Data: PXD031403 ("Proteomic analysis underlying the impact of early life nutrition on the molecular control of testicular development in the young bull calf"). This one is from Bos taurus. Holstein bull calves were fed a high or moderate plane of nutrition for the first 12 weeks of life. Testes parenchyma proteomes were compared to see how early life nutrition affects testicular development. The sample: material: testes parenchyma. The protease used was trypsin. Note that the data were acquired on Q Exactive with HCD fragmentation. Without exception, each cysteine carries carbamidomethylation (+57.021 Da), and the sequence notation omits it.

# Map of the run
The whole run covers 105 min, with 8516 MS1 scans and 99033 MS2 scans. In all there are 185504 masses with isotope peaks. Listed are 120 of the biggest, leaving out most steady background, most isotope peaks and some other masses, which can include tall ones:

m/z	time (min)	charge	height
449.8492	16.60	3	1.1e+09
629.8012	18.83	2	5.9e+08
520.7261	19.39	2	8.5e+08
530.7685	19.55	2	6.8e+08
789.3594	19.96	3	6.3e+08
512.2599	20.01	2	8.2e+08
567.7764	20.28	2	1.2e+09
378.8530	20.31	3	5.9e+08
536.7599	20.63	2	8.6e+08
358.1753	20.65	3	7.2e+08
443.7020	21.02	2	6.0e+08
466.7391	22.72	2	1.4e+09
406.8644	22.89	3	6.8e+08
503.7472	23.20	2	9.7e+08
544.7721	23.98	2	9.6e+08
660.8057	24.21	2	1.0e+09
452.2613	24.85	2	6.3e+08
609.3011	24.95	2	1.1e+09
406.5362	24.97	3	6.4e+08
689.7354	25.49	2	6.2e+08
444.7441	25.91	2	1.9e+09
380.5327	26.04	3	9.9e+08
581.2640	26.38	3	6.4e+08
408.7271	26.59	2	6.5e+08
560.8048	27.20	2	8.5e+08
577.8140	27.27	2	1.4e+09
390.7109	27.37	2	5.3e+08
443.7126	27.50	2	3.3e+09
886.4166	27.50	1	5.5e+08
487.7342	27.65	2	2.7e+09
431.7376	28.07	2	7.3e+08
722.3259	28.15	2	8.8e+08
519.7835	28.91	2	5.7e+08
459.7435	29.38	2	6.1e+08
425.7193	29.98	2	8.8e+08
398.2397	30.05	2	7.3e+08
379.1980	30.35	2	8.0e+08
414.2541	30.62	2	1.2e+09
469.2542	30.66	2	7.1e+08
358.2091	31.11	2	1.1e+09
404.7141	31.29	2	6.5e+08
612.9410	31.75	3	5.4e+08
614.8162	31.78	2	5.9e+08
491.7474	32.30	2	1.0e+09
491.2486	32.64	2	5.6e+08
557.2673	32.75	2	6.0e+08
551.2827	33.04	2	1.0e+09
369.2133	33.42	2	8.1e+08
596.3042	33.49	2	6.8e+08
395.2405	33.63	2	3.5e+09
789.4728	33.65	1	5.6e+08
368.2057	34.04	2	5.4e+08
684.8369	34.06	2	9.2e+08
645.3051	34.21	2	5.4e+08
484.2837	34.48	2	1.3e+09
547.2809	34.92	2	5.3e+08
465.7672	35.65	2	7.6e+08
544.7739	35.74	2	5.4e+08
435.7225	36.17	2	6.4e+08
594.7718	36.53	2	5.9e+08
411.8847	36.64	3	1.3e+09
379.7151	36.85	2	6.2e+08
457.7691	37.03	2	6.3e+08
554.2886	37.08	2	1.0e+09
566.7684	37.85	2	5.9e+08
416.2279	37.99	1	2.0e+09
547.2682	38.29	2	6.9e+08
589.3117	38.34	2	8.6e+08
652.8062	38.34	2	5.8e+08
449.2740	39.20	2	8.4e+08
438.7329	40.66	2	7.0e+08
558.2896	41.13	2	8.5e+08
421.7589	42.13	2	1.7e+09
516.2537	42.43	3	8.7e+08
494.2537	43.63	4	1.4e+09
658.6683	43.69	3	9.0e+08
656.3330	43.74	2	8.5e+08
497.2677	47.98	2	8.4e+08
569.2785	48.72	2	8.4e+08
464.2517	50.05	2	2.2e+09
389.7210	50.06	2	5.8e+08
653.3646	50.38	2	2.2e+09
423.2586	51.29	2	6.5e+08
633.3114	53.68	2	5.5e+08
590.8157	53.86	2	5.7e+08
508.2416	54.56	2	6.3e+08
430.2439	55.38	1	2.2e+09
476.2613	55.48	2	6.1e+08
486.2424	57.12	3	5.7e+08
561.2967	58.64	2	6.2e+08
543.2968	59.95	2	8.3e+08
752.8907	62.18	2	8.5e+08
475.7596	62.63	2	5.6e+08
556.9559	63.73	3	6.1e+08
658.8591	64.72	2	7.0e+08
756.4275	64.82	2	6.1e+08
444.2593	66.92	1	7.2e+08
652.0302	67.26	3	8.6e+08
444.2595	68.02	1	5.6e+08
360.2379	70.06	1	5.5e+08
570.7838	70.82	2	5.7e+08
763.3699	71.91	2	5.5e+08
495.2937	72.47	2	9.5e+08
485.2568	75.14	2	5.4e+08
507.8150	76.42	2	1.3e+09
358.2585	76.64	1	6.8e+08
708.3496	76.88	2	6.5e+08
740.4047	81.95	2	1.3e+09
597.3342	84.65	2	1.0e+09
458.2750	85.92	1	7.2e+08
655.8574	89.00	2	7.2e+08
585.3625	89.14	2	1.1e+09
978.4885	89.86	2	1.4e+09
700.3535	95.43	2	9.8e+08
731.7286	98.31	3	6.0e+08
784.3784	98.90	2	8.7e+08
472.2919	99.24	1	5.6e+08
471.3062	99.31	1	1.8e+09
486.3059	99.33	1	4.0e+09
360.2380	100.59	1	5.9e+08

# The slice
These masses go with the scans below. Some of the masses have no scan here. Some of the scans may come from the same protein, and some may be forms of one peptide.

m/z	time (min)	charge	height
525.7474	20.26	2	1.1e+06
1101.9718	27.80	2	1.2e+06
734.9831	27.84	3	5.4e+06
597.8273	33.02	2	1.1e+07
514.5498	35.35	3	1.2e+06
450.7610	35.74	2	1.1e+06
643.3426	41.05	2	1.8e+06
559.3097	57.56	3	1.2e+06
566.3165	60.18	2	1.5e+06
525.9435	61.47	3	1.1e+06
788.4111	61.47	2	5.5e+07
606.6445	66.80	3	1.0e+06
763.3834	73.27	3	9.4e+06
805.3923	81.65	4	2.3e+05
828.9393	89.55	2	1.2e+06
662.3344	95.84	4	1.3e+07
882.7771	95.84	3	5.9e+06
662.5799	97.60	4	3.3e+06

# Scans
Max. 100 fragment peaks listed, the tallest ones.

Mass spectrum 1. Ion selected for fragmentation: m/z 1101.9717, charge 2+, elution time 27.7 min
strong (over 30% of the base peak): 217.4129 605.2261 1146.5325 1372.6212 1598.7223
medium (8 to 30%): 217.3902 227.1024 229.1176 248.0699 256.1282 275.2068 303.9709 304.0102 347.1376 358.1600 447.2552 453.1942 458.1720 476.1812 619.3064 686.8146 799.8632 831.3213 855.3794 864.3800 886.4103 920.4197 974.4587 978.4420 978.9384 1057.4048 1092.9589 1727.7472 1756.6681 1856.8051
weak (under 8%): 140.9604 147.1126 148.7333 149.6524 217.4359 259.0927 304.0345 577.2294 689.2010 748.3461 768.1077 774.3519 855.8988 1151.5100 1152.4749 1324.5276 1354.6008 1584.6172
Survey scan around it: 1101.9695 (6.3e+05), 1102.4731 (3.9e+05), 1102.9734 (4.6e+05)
Sequence: SCVEEPEPEPEATEGDGDKK (very high)
Assigned peaks: 147.1126 (y1); 227.1024 (internal EP); 229.1176 (internal VE); 248.0699 (b2); 259.0927 (internal EE); 275.2068 (y2); 347.1376 (b3); 358.1600 (internal VEE); 447.2552 (y4); 453.1942 (internal EPEP); 458.1720 (b4-H2O); 476.1812 (b4); 577.2294 (a5); 605.2261 (b5); 619.3064 (y6); 686.8146 (y13 2+); 748.3461 (y7); 799.8632 (y15 2+); 831.3213 (b7); 855.3794 (y16-H2O 2+); 864.3800 (y16 2+); 920.4197 (y9); 978.4420 (y18 2+); 978.9384 (y18 2+ isotope); 1057.4048 (b9); 1092.9589 (p-H2O 2+); 1146.5325 (y11); 1354.6008 (y13-H2O); 1372.6212 (y13); 1584.6172 (b14); 1598.7223 (y15); 1727.7472 (y16); 1756.6681 (b16); 1856.8051 (y17)

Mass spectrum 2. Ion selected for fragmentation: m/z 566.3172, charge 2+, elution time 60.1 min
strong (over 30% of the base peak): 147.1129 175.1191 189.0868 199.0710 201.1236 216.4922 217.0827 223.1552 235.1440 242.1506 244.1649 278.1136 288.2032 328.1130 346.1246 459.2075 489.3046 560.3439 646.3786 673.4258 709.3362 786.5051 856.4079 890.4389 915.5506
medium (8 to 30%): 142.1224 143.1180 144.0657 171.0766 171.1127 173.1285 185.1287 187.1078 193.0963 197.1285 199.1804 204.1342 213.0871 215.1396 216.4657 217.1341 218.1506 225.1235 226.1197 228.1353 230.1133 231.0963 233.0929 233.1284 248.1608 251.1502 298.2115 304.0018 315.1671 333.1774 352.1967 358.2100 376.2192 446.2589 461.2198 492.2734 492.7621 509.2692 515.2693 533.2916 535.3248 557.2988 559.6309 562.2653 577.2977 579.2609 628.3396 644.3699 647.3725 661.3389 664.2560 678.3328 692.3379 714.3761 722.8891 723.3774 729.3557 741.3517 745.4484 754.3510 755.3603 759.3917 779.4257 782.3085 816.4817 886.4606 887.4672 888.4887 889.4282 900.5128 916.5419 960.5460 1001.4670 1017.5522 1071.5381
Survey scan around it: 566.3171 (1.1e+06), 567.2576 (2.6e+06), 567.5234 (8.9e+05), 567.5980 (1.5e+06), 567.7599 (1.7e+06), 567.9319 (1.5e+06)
Sequence: ESELLALQTK (moderate); DTELLALQTK (very low)
Another sequence also explains some of the peaks.
Assigned peaks, assuming the first: 147.1129 (y1); 189.0868 (a2); 199.0710 (b2-H2O); 217.0827 (b2); 248.1608 (y2); 298.2115 (internal LLA); 328.1130 (b3-H2O); 346.1246 (b3); 358.2100 (y3-H2O); 376.2192 (y3); 459.2075 (b4); 489.3046 (y4); 560.3439 (y5); 673.4258 (y6); 786.5051 (y7); 915.5506 (y8)

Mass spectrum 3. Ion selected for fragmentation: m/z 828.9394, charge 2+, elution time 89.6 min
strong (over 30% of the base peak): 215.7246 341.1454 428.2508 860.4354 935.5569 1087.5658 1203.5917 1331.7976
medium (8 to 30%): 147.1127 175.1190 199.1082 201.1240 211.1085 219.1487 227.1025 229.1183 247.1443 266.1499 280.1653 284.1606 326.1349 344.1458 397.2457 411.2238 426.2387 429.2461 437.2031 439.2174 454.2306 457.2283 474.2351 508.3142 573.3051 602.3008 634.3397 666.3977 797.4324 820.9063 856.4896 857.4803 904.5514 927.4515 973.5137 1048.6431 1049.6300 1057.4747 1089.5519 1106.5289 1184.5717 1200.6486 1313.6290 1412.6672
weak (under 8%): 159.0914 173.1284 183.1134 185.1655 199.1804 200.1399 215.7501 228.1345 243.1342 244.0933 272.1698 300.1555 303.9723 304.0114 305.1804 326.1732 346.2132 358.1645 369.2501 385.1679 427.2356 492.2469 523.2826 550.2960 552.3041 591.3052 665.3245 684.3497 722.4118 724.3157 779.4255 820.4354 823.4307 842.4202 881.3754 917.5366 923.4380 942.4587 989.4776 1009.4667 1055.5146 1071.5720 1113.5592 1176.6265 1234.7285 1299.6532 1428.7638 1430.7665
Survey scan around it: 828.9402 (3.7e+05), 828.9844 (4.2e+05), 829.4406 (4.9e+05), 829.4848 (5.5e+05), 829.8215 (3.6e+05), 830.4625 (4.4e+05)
Sequence: EVDILNLPESELSAK (very high)
Assigned peaks: 147.1127 (y1); 200.1399 (y2-H2O); 201.1240 (a2); 211.1085 (b2-H2O); 229.1183 (b2); 305.1804 (y3); 326.1349 (b3-H2O); 344.1458 (b3); 439.2174 (b4-H2O); 454.2306 (internal NLPE); 457.2283 (b4); 552.3041 (b5-H2O); 634.3397 (y6); 684.3497 (b6); 779.4255 (b7-H2O); 797.4324 (b7); 820.4354 (p-NH3 2+); 842.4202 (y8-H2O); 860.4354 (y8); 973.5137 (y9); 1087.5658 (y10); 1200.6486 (y11); 1428.7638 (y13)

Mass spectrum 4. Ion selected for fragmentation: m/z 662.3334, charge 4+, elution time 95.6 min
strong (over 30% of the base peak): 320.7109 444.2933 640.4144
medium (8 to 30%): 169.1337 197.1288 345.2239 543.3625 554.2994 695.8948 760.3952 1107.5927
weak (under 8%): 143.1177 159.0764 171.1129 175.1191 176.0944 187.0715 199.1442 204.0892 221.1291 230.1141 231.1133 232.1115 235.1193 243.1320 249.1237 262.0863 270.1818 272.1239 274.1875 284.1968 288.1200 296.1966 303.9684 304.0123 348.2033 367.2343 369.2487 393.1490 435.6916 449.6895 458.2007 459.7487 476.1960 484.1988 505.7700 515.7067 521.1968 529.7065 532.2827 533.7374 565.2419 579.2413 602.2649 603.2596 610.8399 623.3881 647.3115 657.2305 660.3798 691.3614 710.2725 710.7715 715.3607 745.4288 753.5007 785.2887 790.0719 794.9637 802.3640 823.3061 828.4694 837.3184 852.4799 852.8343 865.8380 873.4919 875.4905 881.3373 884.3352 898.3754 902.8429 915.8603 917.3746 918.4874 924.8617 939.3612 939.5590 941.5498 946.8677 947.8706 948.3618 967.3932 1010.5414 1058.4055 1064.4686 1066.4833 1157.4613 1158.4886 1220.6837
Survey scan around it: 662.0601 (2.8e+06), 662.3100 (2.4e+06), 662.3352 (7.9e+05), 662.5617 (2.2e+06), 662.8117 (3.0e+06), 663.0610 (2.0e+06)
Sequence: TCEEHQLCVVAVLPHILDTGAAGR (very high)
Assigned peaks: 175.1191 (y1); 230.1141 (internal TGA); 262.0863 (b2); 270.1818 (internal VVA); 284.1968 (internal AVL); 348.2033 (internal LPH); 369.2487 (internal VVAV); 393.1490 (b6 2+); 449.6895 (b7 2+); 505.7700 (y10 2+); 521.1968 (b8-NH3 2+); 529.7065 (b8 2+); 532.2827 (y6); 554.2994 (y11 2+); 579.2413 (b9 2+); 610.8399 (y12 2+); 647.3115 (y7); 657.2305 (b5); 660.3798 (y13 2+); 695.8948 (y14 2+); 745.4288 (y15 2+); 760.3952 (y8); 785.2887 (b6); 794.9637 (y16 2+); 898.3754 (b7); 1010.5414 (y10); 1058.4055 (b8); 1107.5927 (y11); 1220.6837 (y12)

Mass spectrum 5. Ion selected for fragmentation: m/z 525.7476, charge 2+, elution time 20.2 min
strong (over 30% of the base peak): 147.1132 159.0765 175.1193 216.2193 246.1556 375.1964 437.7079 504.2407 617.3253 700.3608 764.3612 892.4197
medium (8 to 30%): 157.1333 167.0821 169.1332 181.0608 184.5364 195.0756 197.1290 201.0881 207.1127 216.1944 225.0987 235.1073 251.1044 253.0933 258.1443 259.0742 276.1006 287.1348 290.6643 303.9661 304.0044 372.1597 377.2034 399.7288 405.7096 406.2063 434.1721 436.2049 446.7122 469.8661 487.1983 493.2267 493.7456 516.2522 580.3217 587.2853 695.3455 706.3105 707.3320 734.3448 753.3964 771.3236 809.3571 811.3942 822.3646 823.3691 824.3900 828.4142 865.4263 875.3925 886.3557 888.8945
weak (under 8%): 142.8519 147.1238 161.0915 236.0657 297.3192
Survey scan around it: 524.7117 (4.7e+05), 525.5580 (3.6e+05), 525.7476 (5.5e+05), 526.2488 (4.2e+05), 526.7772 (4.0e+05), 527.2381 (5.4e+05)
Sequence: SAQM(ox)LEEAR (very high)
Assigned peaks: 159.0765 (b2); 175.1193 (y1); 246.1556 (y2); 287.1348 (b3); 375.1964 (y3); 434.1721 (b4); 437.7079 (y7-H2O 2+); 446.7122 (y7 2+); 493.7456 (p-CH4SO 2+); 504.2407 (y4); 617.3253 (y5); 700.3608 (y6-CH4SO); 764.3612 (y6); 875.3925 (y7-NH3); 892.4197 (y7)

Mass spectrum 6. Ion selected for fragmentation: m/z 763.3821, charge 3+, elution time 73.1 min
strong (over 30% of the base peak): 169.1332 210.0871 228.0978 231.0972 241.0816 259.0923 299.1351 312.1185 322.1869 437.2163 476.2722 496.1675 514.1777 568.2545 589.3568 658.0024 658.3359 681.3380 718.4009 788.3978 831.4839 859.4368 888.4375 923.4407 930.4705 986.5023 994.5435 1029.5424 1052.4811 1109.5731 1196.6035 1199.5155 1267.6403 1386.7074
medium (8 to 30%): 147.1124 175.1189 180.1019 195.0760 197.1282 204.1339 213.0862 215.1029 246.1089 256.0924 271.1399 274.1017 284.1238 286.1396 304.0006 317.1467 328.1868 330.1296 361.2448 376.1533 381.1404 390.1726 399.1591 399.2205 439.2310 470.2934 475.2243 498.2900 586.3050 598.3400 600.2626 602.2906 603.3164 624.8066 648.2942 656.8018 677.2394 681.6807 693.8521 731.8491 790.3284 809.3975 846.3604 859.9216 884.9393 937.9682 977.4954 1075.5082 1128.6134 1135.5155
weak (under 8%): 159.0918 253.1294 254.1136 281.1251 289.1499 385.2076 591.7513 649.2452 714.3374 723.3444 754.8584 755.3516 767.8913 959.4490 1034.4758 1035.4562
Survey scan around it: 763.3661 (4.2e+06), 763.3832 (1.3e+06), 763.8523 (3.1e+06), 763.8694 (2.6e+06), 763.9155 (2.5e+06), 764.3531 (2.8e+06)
Sequence: GSTAPVGGGAFPTISTREPWDGK (high)
Assigned peaks: 147.1124 (y1); 159.0918 (imm. W); 204.1339 (y2); 228.0978 (b3-H2O); 246.1089 (b3); 289.1499 (a4); 299.1351 (b4-H2O); 317.1467 (b4); 602.2906 (y5); 681.6807 (y20 3+); 693.8521 (y12 2+); 859.9216 (y16 2+); 888.4375 (y17 2+); 937.9682 (y18 2+); 977.4954 (y19-H2O 2+); 986.5023 (y19 2+); 1034.4758 (b21-NH3 2+); 1075.5082 (y9); 1386.7074 (y12)
Likely also present: VDIM(ox)ENQIMDFR (2+), giving 175.1189 (y1); 215.1029 (b2); 322.1869 (y2); 328.1868 (b3); 437.2163 (y3); 475.2243 (b4); 568.2545 (y4); 681.3380 (y5); 809.3975 (y6); 846.3604 (b7); 923.4407 (y7); 959.4490 (b8); 1052.4811 (y8); 1199.5155 (y9)

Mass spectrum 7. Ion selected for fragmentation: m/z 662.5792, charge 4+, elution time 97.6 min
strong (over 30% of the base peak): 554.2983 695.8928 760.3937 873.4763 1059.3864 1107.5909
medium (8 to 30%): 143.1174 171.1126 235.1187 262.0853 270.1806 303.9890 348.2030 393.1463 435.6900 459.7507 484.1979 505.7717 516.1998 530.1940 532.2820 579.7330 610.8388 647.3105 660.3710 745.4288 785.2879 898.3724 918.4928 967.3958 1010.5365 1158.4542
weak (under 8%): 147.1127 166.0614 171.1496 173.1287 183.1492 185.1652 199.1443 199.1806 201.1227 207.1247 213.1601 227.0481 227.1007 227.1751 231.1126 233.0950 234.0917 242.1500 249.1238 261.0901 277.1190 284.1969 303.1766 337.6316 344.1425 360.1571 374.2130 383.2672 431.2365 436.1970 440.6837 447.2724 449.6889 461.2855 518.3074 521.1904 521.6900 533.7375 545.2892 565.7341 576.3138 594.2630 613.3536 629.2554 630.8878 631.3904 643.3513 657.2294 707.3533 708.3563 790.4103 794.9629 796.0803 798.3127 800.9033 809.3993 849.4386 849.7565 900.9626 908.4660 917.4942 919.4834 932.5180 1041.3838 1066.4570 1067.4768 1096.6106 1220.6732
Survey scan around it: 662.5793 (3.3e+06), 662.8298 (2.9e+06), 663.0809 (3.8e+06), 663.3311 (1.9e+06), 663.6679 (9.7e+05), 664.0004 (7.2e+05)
Sequence: TCEEHQ(deam)LCVVAVLPHILDTGAAGR (very low)
Assigned peaks: 143.1174 (internal VA-CO); 171.1126 (internal VA); 171.1496 (internal VV-CO); 185.1652 (internal VL-CO); 199.1443 (internal VV); 199.1806 (internal IL-CO); 207.1247 (internal PH-CO); 213.1601 (internal VL); 227.1751 (internal IL); 234.0917 (a2); 235.1187 (internal PH); 262.0853 (b2); 270.1806 (internal VVA); 284.1969 (internal AVL); 303.1766 (y3); 348.2030 (internal LPH); 374.2130 (y4); 383.2672 (internal VAVL); 431.2365 (y5); 447.2724 (internal VLPH); 461.2855 (internal LPHI); 505.7717 (y10 2+); 521.1904 (b8-H2O 2+); 521.6900 (b8-H2O 2+ isotope); 530.1940 (b8 2+); 532.2820 (y6); 545.2892 (y11-H2O 2+); 554.2983 (y11 2+); 576.3138 (internal PHILD); 579.7330 (b9 2+); 610.8388 (y12 2+); 647.3105 (y7); 657.2294 (b5); 660.3710 (y13 2+); 695.8928 (y14 2+); 745.4288 (y15 2+); 760.3937 (y8); 794.9629 (y16 2+); 796.0803 (y22 3+); 873.4763 (y9); 1010.5365 (y10); 1041.3838 (b8-H2O); 1059.3864 (b8); 1107.5909 (y11); 1158.4542 (b9); 1220.6732 (y12)

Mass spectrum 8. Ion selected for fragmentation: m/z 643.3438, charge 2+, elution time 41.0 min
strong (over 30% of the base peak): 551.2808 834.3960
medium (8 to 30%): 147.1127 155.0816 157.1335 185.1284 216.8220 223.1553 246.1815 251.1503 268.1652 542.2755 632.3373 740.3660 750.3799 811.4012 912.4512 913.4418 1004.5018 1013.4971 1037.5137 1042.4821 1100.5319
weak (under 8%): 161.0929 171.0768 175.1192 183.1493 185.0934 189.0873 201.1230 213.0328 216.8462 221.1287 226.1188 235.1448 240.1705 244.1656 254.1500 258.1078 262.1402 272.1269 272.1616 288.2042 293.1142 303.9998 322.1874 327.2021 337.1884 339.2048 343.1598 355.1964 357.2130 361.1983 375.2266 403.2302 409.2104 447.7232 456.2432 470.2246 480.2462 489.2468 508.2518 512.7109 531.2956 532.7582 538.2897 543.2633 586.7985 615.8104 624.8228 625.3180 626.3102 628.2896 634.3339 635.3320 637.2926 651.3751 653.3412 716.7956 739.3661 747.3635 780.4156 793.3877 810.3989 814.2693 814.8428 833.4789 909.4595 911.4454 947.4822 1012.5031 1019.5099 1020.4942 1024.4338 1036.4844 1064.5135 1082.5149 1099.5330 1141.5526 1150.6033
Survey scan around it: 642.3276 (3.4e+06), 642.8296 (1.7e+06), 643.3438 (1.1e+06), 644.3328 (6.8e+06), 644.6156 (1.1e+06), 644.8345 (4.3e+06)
Sequence: LAPGISDTGAVER (very high)
Assigned peaks: 157.1335 (a2); 175.1192 (y1); 185.1284 (b2); 226.1188 (internal APG); 268.1652 (internal PGI); 339.2048 (b4); 355.1964 (internal PGIS); 403.2302 (y3); 470.2246 (internal PGISD); 542.2755 (y11-H2O 2+); 551.2808 (y11 2+); 586.7985 (y12 2+); 632.3373 (y6); 634.3339 (p-H2O 2+); 747.3635 (y7); 834.3960 (y8); 947.4822 (y9); 1004.5018 (y10)
Likely also present: HLQEEIYEVK (2+), giving 147.1127 (y1); 246.1815 (y2); 251.1503 (b2); 375.2266 (y3); 508.2518 (b4); 538.2897 (y4); 637.2926 (b5); 651.3751 (y5); 750.3799 (b6); 780.4156 (y6); 909.4595 (y7); 913.4418 (b7); 1037.5137 (y8); 1042.4821 (b8); 1141.5526 (b9); 1150.6033 (y9)

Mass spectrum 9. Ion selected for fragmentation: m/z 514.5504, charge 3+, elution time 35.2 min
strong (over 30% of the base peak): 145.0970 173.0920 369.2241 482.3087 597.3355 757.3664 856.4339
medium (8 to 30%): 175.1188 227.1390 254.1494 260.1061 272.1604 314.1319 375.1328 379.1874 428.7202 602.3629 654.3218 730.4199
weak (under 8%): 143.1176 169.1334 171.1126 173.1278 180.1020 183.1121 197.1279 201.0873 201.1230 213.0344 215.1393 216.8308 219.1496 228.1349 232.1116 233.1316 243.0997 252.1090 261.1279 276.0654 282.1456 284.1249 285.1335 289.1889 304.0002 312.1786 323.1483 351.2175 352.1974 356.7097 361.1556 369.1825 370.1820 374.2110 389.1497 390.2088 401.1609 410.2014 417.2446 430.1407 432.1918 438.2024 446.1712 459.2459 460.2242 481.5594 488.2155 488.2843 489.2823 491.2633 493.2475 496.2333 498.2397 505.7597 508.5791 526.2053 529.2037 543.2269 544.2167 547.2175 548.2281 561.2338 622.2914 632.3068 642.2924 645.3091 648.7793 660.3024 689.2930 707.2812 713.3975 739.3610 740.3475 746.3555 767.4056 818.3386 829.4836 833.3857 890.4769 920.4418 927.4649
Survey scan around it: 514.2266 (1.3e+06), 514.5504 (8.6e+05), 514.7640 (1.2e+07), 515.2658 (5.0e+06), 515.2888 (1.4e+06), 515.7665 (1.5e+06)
Sequence: LM(ox)ADNYEDDHFR (high)
Assigned peaks: 175.1188 (y1); 197.1279 (b2-CH4SO); 233.1316 (a2); 261.1279 (b2); 401.1609 (y6-NH3 2+); 459.2459 (y3); 543.2269 (b5-H2O); 548.2281 (y8 2+); 561.2338 (b5); 689.2930 (y5); 818.3386 (y6)
Likely also present: TAVCDIPPR (2+), giving 173.0920 (b2); 272.1604 (b3); 369.2241 (y3); 432.1918 (b4); 482.3087 (y4); 547.2175 (b5); 597.3355 (y5); 660.3024 (b6); 757.3664 (y6); 856.4339 (y7); 927.4649 (y8)

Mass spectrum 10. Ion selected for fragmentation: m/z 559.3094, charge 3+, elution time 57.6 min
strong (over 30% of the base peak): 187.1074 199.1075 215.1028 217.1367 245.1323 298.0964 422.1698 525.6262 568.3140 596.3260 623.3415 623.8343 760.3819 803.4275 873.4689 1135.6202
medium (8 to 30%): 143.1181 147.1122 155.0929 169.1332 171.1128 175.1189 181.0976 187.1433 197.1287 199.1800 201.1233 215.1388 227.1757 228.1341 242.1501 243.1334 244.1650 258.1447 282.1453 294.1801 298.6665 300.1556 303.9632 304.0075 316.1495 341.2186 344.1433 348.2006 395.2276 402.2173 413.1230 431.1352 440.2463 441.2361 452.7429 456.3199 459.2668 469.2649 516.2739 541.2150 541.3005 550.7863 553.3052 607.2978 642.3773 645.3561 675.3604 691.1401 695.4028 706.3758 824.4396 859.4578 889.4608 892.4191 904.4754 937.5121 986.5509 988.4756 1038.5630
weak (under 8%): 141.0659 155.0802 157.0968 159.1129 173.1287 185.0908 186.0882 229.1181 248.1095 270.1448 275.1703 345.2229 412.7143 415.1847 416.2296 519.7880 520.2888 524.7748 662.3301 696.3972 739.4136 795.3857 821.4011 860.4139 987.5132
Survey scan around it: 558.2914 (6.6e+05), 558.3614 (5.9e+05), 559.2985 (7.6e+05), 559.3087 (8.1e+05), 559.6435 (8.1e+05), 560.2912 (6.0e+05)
Sequence: TPTLQPTLEVHNGLR (very high)
Assigned peaks: 171.1128 (a2); 175.1189 (y1); 181.0976 (b2-H2O); 199.1075 (b2); 282.1453 (b3-H2O); 298.6665 (y5 2+); 300.1556 (b3); 345.2229 (y3); 348.2006 (y6 2+); 395.2276 (b4-H2O); 441.2361 (internal PTLE); 459.2668 (y4); 469.2649 (y8 2+); 519.7880 (y9 2+); 520.2888 (y9 2+ isotope); 525.6262 (y14 3+); 541.3005 (b5); 553.3052 (p-H2O 3+); 568.3140 (y10 2+); 596.3260 (y5); 623.3415 (y11-H2O 2+); 623.8343 (y11-NH3 2+); 739.4136 (y13 2+); 824.4396 (y7); 937.5121 (y8); 1038.5630 (y9); 1135.6202 (y10)
Likely also present: DVTPVDFTPK (2+), giving 147.1122 (y1); 215.1028 (b2); 244.1650 (y2); 316.1495 (b3); 706.3758 (y6); 803.4275 (y7); 904.4754 (y8)

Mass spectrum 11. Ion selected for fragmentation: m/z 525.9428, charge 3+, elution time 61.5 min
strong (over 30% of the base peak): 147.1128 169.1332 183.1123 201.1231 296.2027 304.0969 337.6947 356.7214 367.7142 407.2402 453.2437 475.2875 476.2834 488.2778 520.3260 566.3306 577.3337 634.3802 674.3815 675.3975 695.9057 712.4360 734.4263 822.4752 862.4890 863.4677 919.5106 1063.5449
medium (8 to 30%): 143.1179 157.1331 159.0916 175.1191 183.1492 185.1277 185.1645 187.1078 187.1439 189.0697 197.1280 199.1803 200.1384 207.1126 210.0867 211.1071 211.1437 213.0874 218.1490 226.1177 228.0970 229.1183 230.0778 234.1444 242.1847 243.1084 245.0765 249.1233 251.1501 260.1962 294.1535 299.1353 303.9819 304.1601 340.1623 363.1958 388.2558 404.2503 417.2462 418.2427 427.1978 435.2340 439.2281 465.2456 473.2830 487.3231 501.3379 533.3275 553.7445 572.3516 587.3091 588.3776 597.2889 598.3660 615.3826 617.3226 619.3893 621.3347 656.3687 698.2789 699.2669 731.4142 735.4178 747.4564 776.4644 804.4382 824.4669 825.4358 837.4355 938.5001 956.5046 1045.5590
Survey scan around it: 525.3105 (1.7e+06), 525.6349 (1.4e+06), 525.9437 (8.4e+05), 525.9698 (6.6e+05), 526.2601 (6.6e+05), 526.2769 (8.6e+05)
Against scan 6, the neutral mass is about 712.32 Da lighter. Shifted by that mass, divided by the ion's charge: that scan's y9 to 363.1958 (y3 here), y12 to 674.3815 (y6 here), y12 2+ to 337.6947 (y6 2+ here).
Sequence: GSTAPVGGGAFPTISTR (high)
Assigned peaks: 175.1191 (y1); 228.0970 (b3-H2O); 299.1353 (b4-H2O); 337.6947 (y6 2+); 363.1958 (y3); 476.2834 (y4); 577.3337 (y5); 621.3347 (y13-H2O 2+); 656.3687 (y6-H2O); 674.3815 (y6); 804.4382 (y7-NH3); 1045.5590 (y11-H2O); 1063.5449 (y11)

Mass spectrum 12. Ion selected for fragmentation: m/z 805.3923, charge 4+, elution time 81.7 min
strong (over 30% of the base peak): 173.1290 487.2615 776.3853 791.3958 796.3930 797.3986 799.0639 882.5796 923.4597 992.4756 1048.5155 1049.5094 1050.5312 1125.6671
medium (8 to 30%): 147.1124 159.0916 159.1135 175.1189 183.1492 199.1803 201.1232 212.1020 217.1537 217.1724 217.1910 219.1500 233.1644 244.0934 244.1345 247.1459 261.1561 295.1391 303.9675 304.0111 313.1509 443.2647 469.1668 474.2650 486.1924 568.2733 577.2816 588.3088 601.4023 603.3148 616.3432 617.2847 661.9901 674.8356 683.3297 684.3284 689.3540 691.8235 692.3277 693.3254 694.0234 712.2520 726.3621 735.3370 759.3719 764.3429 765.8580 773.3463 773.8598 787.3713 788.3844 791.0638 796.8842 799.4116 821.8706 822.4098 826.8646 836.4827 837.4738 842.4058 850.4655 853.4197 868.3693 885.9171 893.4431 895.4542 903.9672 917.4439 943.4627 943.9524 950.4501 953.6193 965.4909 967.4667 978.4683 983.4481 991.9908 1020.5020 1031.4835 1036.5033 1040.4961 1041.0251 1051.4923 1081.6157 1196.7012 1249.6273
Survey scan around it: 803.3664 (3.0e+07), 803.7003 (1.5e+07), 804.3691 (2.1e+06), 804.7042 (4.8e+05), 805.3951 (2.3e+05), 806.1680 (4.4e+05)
Sequence: TVPISDAAQLPHDYCTTPGGTLFSTTPGGTR (high)
Assigned peaks: 173.1290 (a2); 175.1189 (y1); 201.1232 (b2); 244.1345 (y5 2+); 487.2615 (y5); 588.3088 (y6); 689.3540 (y7); 776.3853 (y8); 923.4597 (y9)

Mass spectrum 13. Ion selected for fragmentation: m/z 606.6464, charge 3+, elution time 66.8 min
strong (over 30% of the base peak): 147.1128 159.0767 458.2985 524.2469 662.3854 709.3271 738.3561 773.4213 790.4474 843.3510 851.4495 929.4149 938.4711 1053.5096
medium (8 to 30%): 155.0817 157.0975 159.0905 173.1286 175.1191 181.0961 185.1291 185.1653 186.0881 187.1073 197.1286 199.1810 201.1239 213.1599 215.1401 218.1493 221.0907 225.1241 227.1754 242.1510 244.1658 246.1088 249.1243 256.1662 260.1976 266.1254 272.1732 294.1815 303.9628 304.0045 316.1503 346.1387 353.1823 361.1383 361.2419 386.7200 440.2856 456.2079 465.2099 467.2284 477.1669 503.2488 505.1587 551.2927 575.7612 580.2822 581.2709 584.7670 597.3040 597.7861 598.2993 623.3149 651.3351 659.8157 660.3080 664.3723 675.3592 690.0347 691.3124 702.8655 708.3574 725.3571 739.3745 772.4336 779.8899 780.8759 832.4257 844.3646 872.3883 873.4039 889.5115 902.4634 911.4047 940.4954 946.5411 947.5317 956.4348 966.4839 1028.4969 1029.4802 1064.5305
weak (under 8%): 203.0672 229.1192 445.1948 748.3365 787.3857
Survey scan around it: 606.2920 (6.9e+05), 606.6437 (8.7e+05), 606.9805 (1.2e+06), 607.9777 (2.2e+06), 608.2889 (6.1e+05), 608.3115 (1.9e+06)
Sequence: HQ(deam)SLGGQYGVQGFPTIK (moderate)
Assigned peaks: 147.1128 (y1); 260.1976 (y2); 294.1815 (y5-H2O 2+); 361.2419 (y3); 386.7200 (y7-H2O 2+); 440.2856 (y4-H2O); 456.2079 (b9-H2O 2+); 458.2985 (y4); 465.2099 (b9 2+); 467.2284 (b4); 524.2469 (b5); 581.2709 (b6); 662.3854 (y6); 691.3124 (b7-H2O); 709.3271 (b7); 772.4336 (y7-H2O); 773.4213 (y7-NH3); 790.4474 (y7); 832.4257 (y16-NH3 2+); 872.3883 (b8); 889.5115 (y8); 911.4047 (b9-H2O); 929.4149 (b9); 946.5411 (y9); 1028.4969 (b10)

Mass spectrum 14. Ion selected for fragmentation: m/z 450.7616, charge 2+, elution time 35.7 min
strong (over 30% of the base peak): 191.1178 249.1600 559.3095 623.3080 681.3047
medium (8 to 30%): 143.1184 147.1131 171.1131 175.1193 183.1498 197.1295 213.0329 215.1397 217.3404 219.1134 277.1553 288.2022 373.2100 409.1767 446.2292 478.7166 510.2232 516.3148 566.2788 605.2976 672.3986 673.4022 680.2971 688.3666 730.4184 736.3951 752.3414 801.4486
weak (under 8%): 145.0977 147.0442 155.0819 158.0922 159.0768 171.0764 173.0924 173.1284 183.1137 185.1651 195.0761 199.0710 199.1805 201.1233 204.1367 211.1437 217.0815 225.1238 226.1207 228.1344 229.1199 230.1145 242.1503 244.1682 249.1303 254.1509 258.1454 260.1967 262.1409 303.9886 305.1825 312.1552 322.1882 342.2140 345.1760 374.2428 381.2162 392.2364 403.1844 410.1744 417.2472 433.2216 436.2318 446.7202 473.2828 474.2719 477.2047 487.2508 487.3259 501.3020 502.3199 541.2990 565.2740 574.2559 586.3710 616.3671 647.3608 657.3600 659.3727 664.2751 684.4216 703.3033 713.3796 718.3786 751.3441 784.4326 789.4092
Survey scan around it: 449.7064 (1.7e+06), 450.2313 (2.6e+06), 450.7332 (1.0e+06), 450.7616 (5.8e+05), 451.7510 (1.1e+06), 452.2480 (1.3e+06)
Sequence: VANELNLK (very high)
Assigned peaks: 143.1184 (a2); 147.1131 (y1); 171.1131 (b2); 244.1682 (y4 2+); 260.1967 (y2); 374.2428 (y3); 487.3259 (y4); 616.3671 (y5); 713.3796 (y6-NH3); 730.4184 (y6); 736.3951 (b7-H2O); 801.4486 (y7)
Likely also present: FADEFNR (2+), giving 175.1193 (y1); 219.1134 (b2); 436.2318 (y3); 565.2740 (y4); 680.2971 (y5); 751.3441 (y6)

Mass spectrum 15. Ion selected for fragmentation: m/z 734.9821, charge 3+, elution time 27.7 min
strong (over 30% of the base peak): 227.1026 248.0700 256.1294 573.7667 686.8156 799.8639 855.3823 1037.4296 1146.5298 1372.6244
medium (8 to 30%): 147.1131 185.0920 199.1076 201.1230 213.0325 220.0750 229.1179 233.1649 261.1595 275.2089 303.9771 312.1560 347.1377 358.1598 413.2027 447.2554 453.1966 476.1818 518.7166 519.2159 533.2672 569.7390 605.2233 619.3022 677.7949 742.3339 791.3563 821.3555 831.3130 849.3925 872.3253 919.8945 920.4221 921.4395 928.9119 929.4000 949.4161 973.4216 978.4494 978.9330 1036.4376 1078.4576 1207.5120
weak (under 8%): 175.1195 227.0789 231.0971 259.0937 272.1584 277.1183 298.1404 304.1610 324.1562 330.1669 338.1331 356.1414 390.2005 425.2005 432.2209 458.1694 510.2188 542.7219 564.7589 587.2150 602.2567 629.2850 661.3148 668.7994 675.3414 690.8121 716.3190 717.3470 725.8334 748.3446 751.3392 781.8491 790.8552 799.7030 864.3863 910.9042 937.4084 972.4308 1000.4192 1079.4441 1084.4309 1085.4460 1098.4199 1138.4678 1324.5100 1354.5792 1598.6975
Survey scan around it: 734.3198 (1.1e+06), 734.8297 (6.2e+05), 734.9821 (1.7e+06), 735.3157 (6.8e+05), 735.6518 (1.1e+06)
The same neutral mass as scan 1, in a different charge state and at about the same time. Recurring here: that scan's y9, y11, y13, y13 2+, y15, y15 2+, y16 2+ and y18 2+.
Sequence: SCVEEPEPEPEATEGDGDKK (very high)
Assigned peaks: 147.1131 (y1); 199.1076 (internal EP-CO); 201.1230 (internal VE-CO); 220.0750 (a2); 227.1026 (internal EP); 229.1179 (internal VE); 231.0971 (internal TE); 248.0700 (b2); 259.0937 (internal EE); 275.2089 (y2); 298.1404 (internal PEA); 324.1562 (internal PEP); 347.1377 (b3); 358.1598 (internal VEE); 425.2005 (y8 2+); 447.2554 (y4); 453.1966 (internal EPEP); 458.1694 (b4-H2O); 476.1818 (b4); 564.7589 (y11-H2O 2+); 573.7667 (y11 2+); 587.2150 (b5-H2O); 605.2233 (b5); 619.3022 (y6); 629.2850 (y12-H2O 2+); 686.8156 (y13 2+); 742.3339 (y14-H2O 2+); 748.3446 (y7); 751.3392 (y14 2+); 790.8552 (y15-H2O 2+); 791.3563 (y15-NH3 2+); 799.8639 (y15 2+); 831.3130 (b7); 849.3925 (y8); 855.3823 (y16-H2O 2+); 864.3863 (y16 2+); 919.8945 (y17-H2O 2+); 920.4221 (y9); 928.9119 (y17 2+); 978.4494 (y18 2+); 1146.5298 (y11); 1372.6244 (y13); 1598.6975 (y15)

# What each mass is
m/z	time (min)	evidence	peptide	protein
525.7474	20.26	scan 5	SAQM(ox)LEEAR	ERC1
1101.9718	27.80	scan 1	SCVEEPEPEPEATEGDGDKK	HDGF
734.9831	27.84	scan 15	SCVEEPEPEPEATEGDGDKK	HDGF
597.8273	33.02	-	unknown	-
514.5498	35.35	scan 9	LM(ox)ADNYEDDHFR	ERC1
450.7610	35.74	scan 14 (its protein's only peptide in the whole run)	VANELNLK	SLC66A2 (rests on one peptide)
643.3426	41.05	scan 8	LAPGISDTGAVER	NSUN2
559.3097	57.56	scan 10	TPTLQPTLEVHNGLR	ZC3H11A
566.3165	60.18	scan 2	ESELLALQTK (uncertain)	-
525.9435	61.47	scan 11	GSTAPVGGGAFPTISTR	PDIA6
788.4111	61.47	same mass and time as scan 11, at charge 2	GSTAPVGGGAFPTISTR	PDIA6
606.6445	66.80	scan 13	HQ(deam)SLGGQYGVQGFPTIK (uncertain)	PDIA6, if the peptide is right
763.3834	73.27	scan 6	GSTAPVGGGAFPTISTREPWDGK	PDIA6
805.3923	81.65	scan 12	TVPISDAAQLPHDYCTTPGGTLFSTTPGGTR	EIF4EBP2
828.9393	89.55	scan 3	EVDILNLPESELSAK	ARID4A
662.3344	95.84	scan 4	TCEEHQLCVVAVLPHILDTGAAGR	PDIA6
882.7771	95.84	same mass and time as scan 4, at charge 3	TCEEHQLCVVAVLPHILDTGAAGR	PDIA6
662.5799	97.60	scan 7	TCEEHQ(deam)LCVVAVLPHILDTGAAGR (only a guess)	PDIA6, if the peptide is right

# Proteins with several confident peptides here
- Scans 4, 6 and 11: 3 peptides of Protein disulfide-isomerase A6 (PDIA6, A6QNL5). These scans cover residues 303-326 and 406-428 of its 453 residues. Scans 7 and 13 may belong here too.
- Scans 5 and 9: 2 peptides of ELKS/RAB6-interacting/CAST family member 1 (ERC1, A0A3Q1NKD1). These scans cover residues 811-819 and 986-997 of its 1120 residues.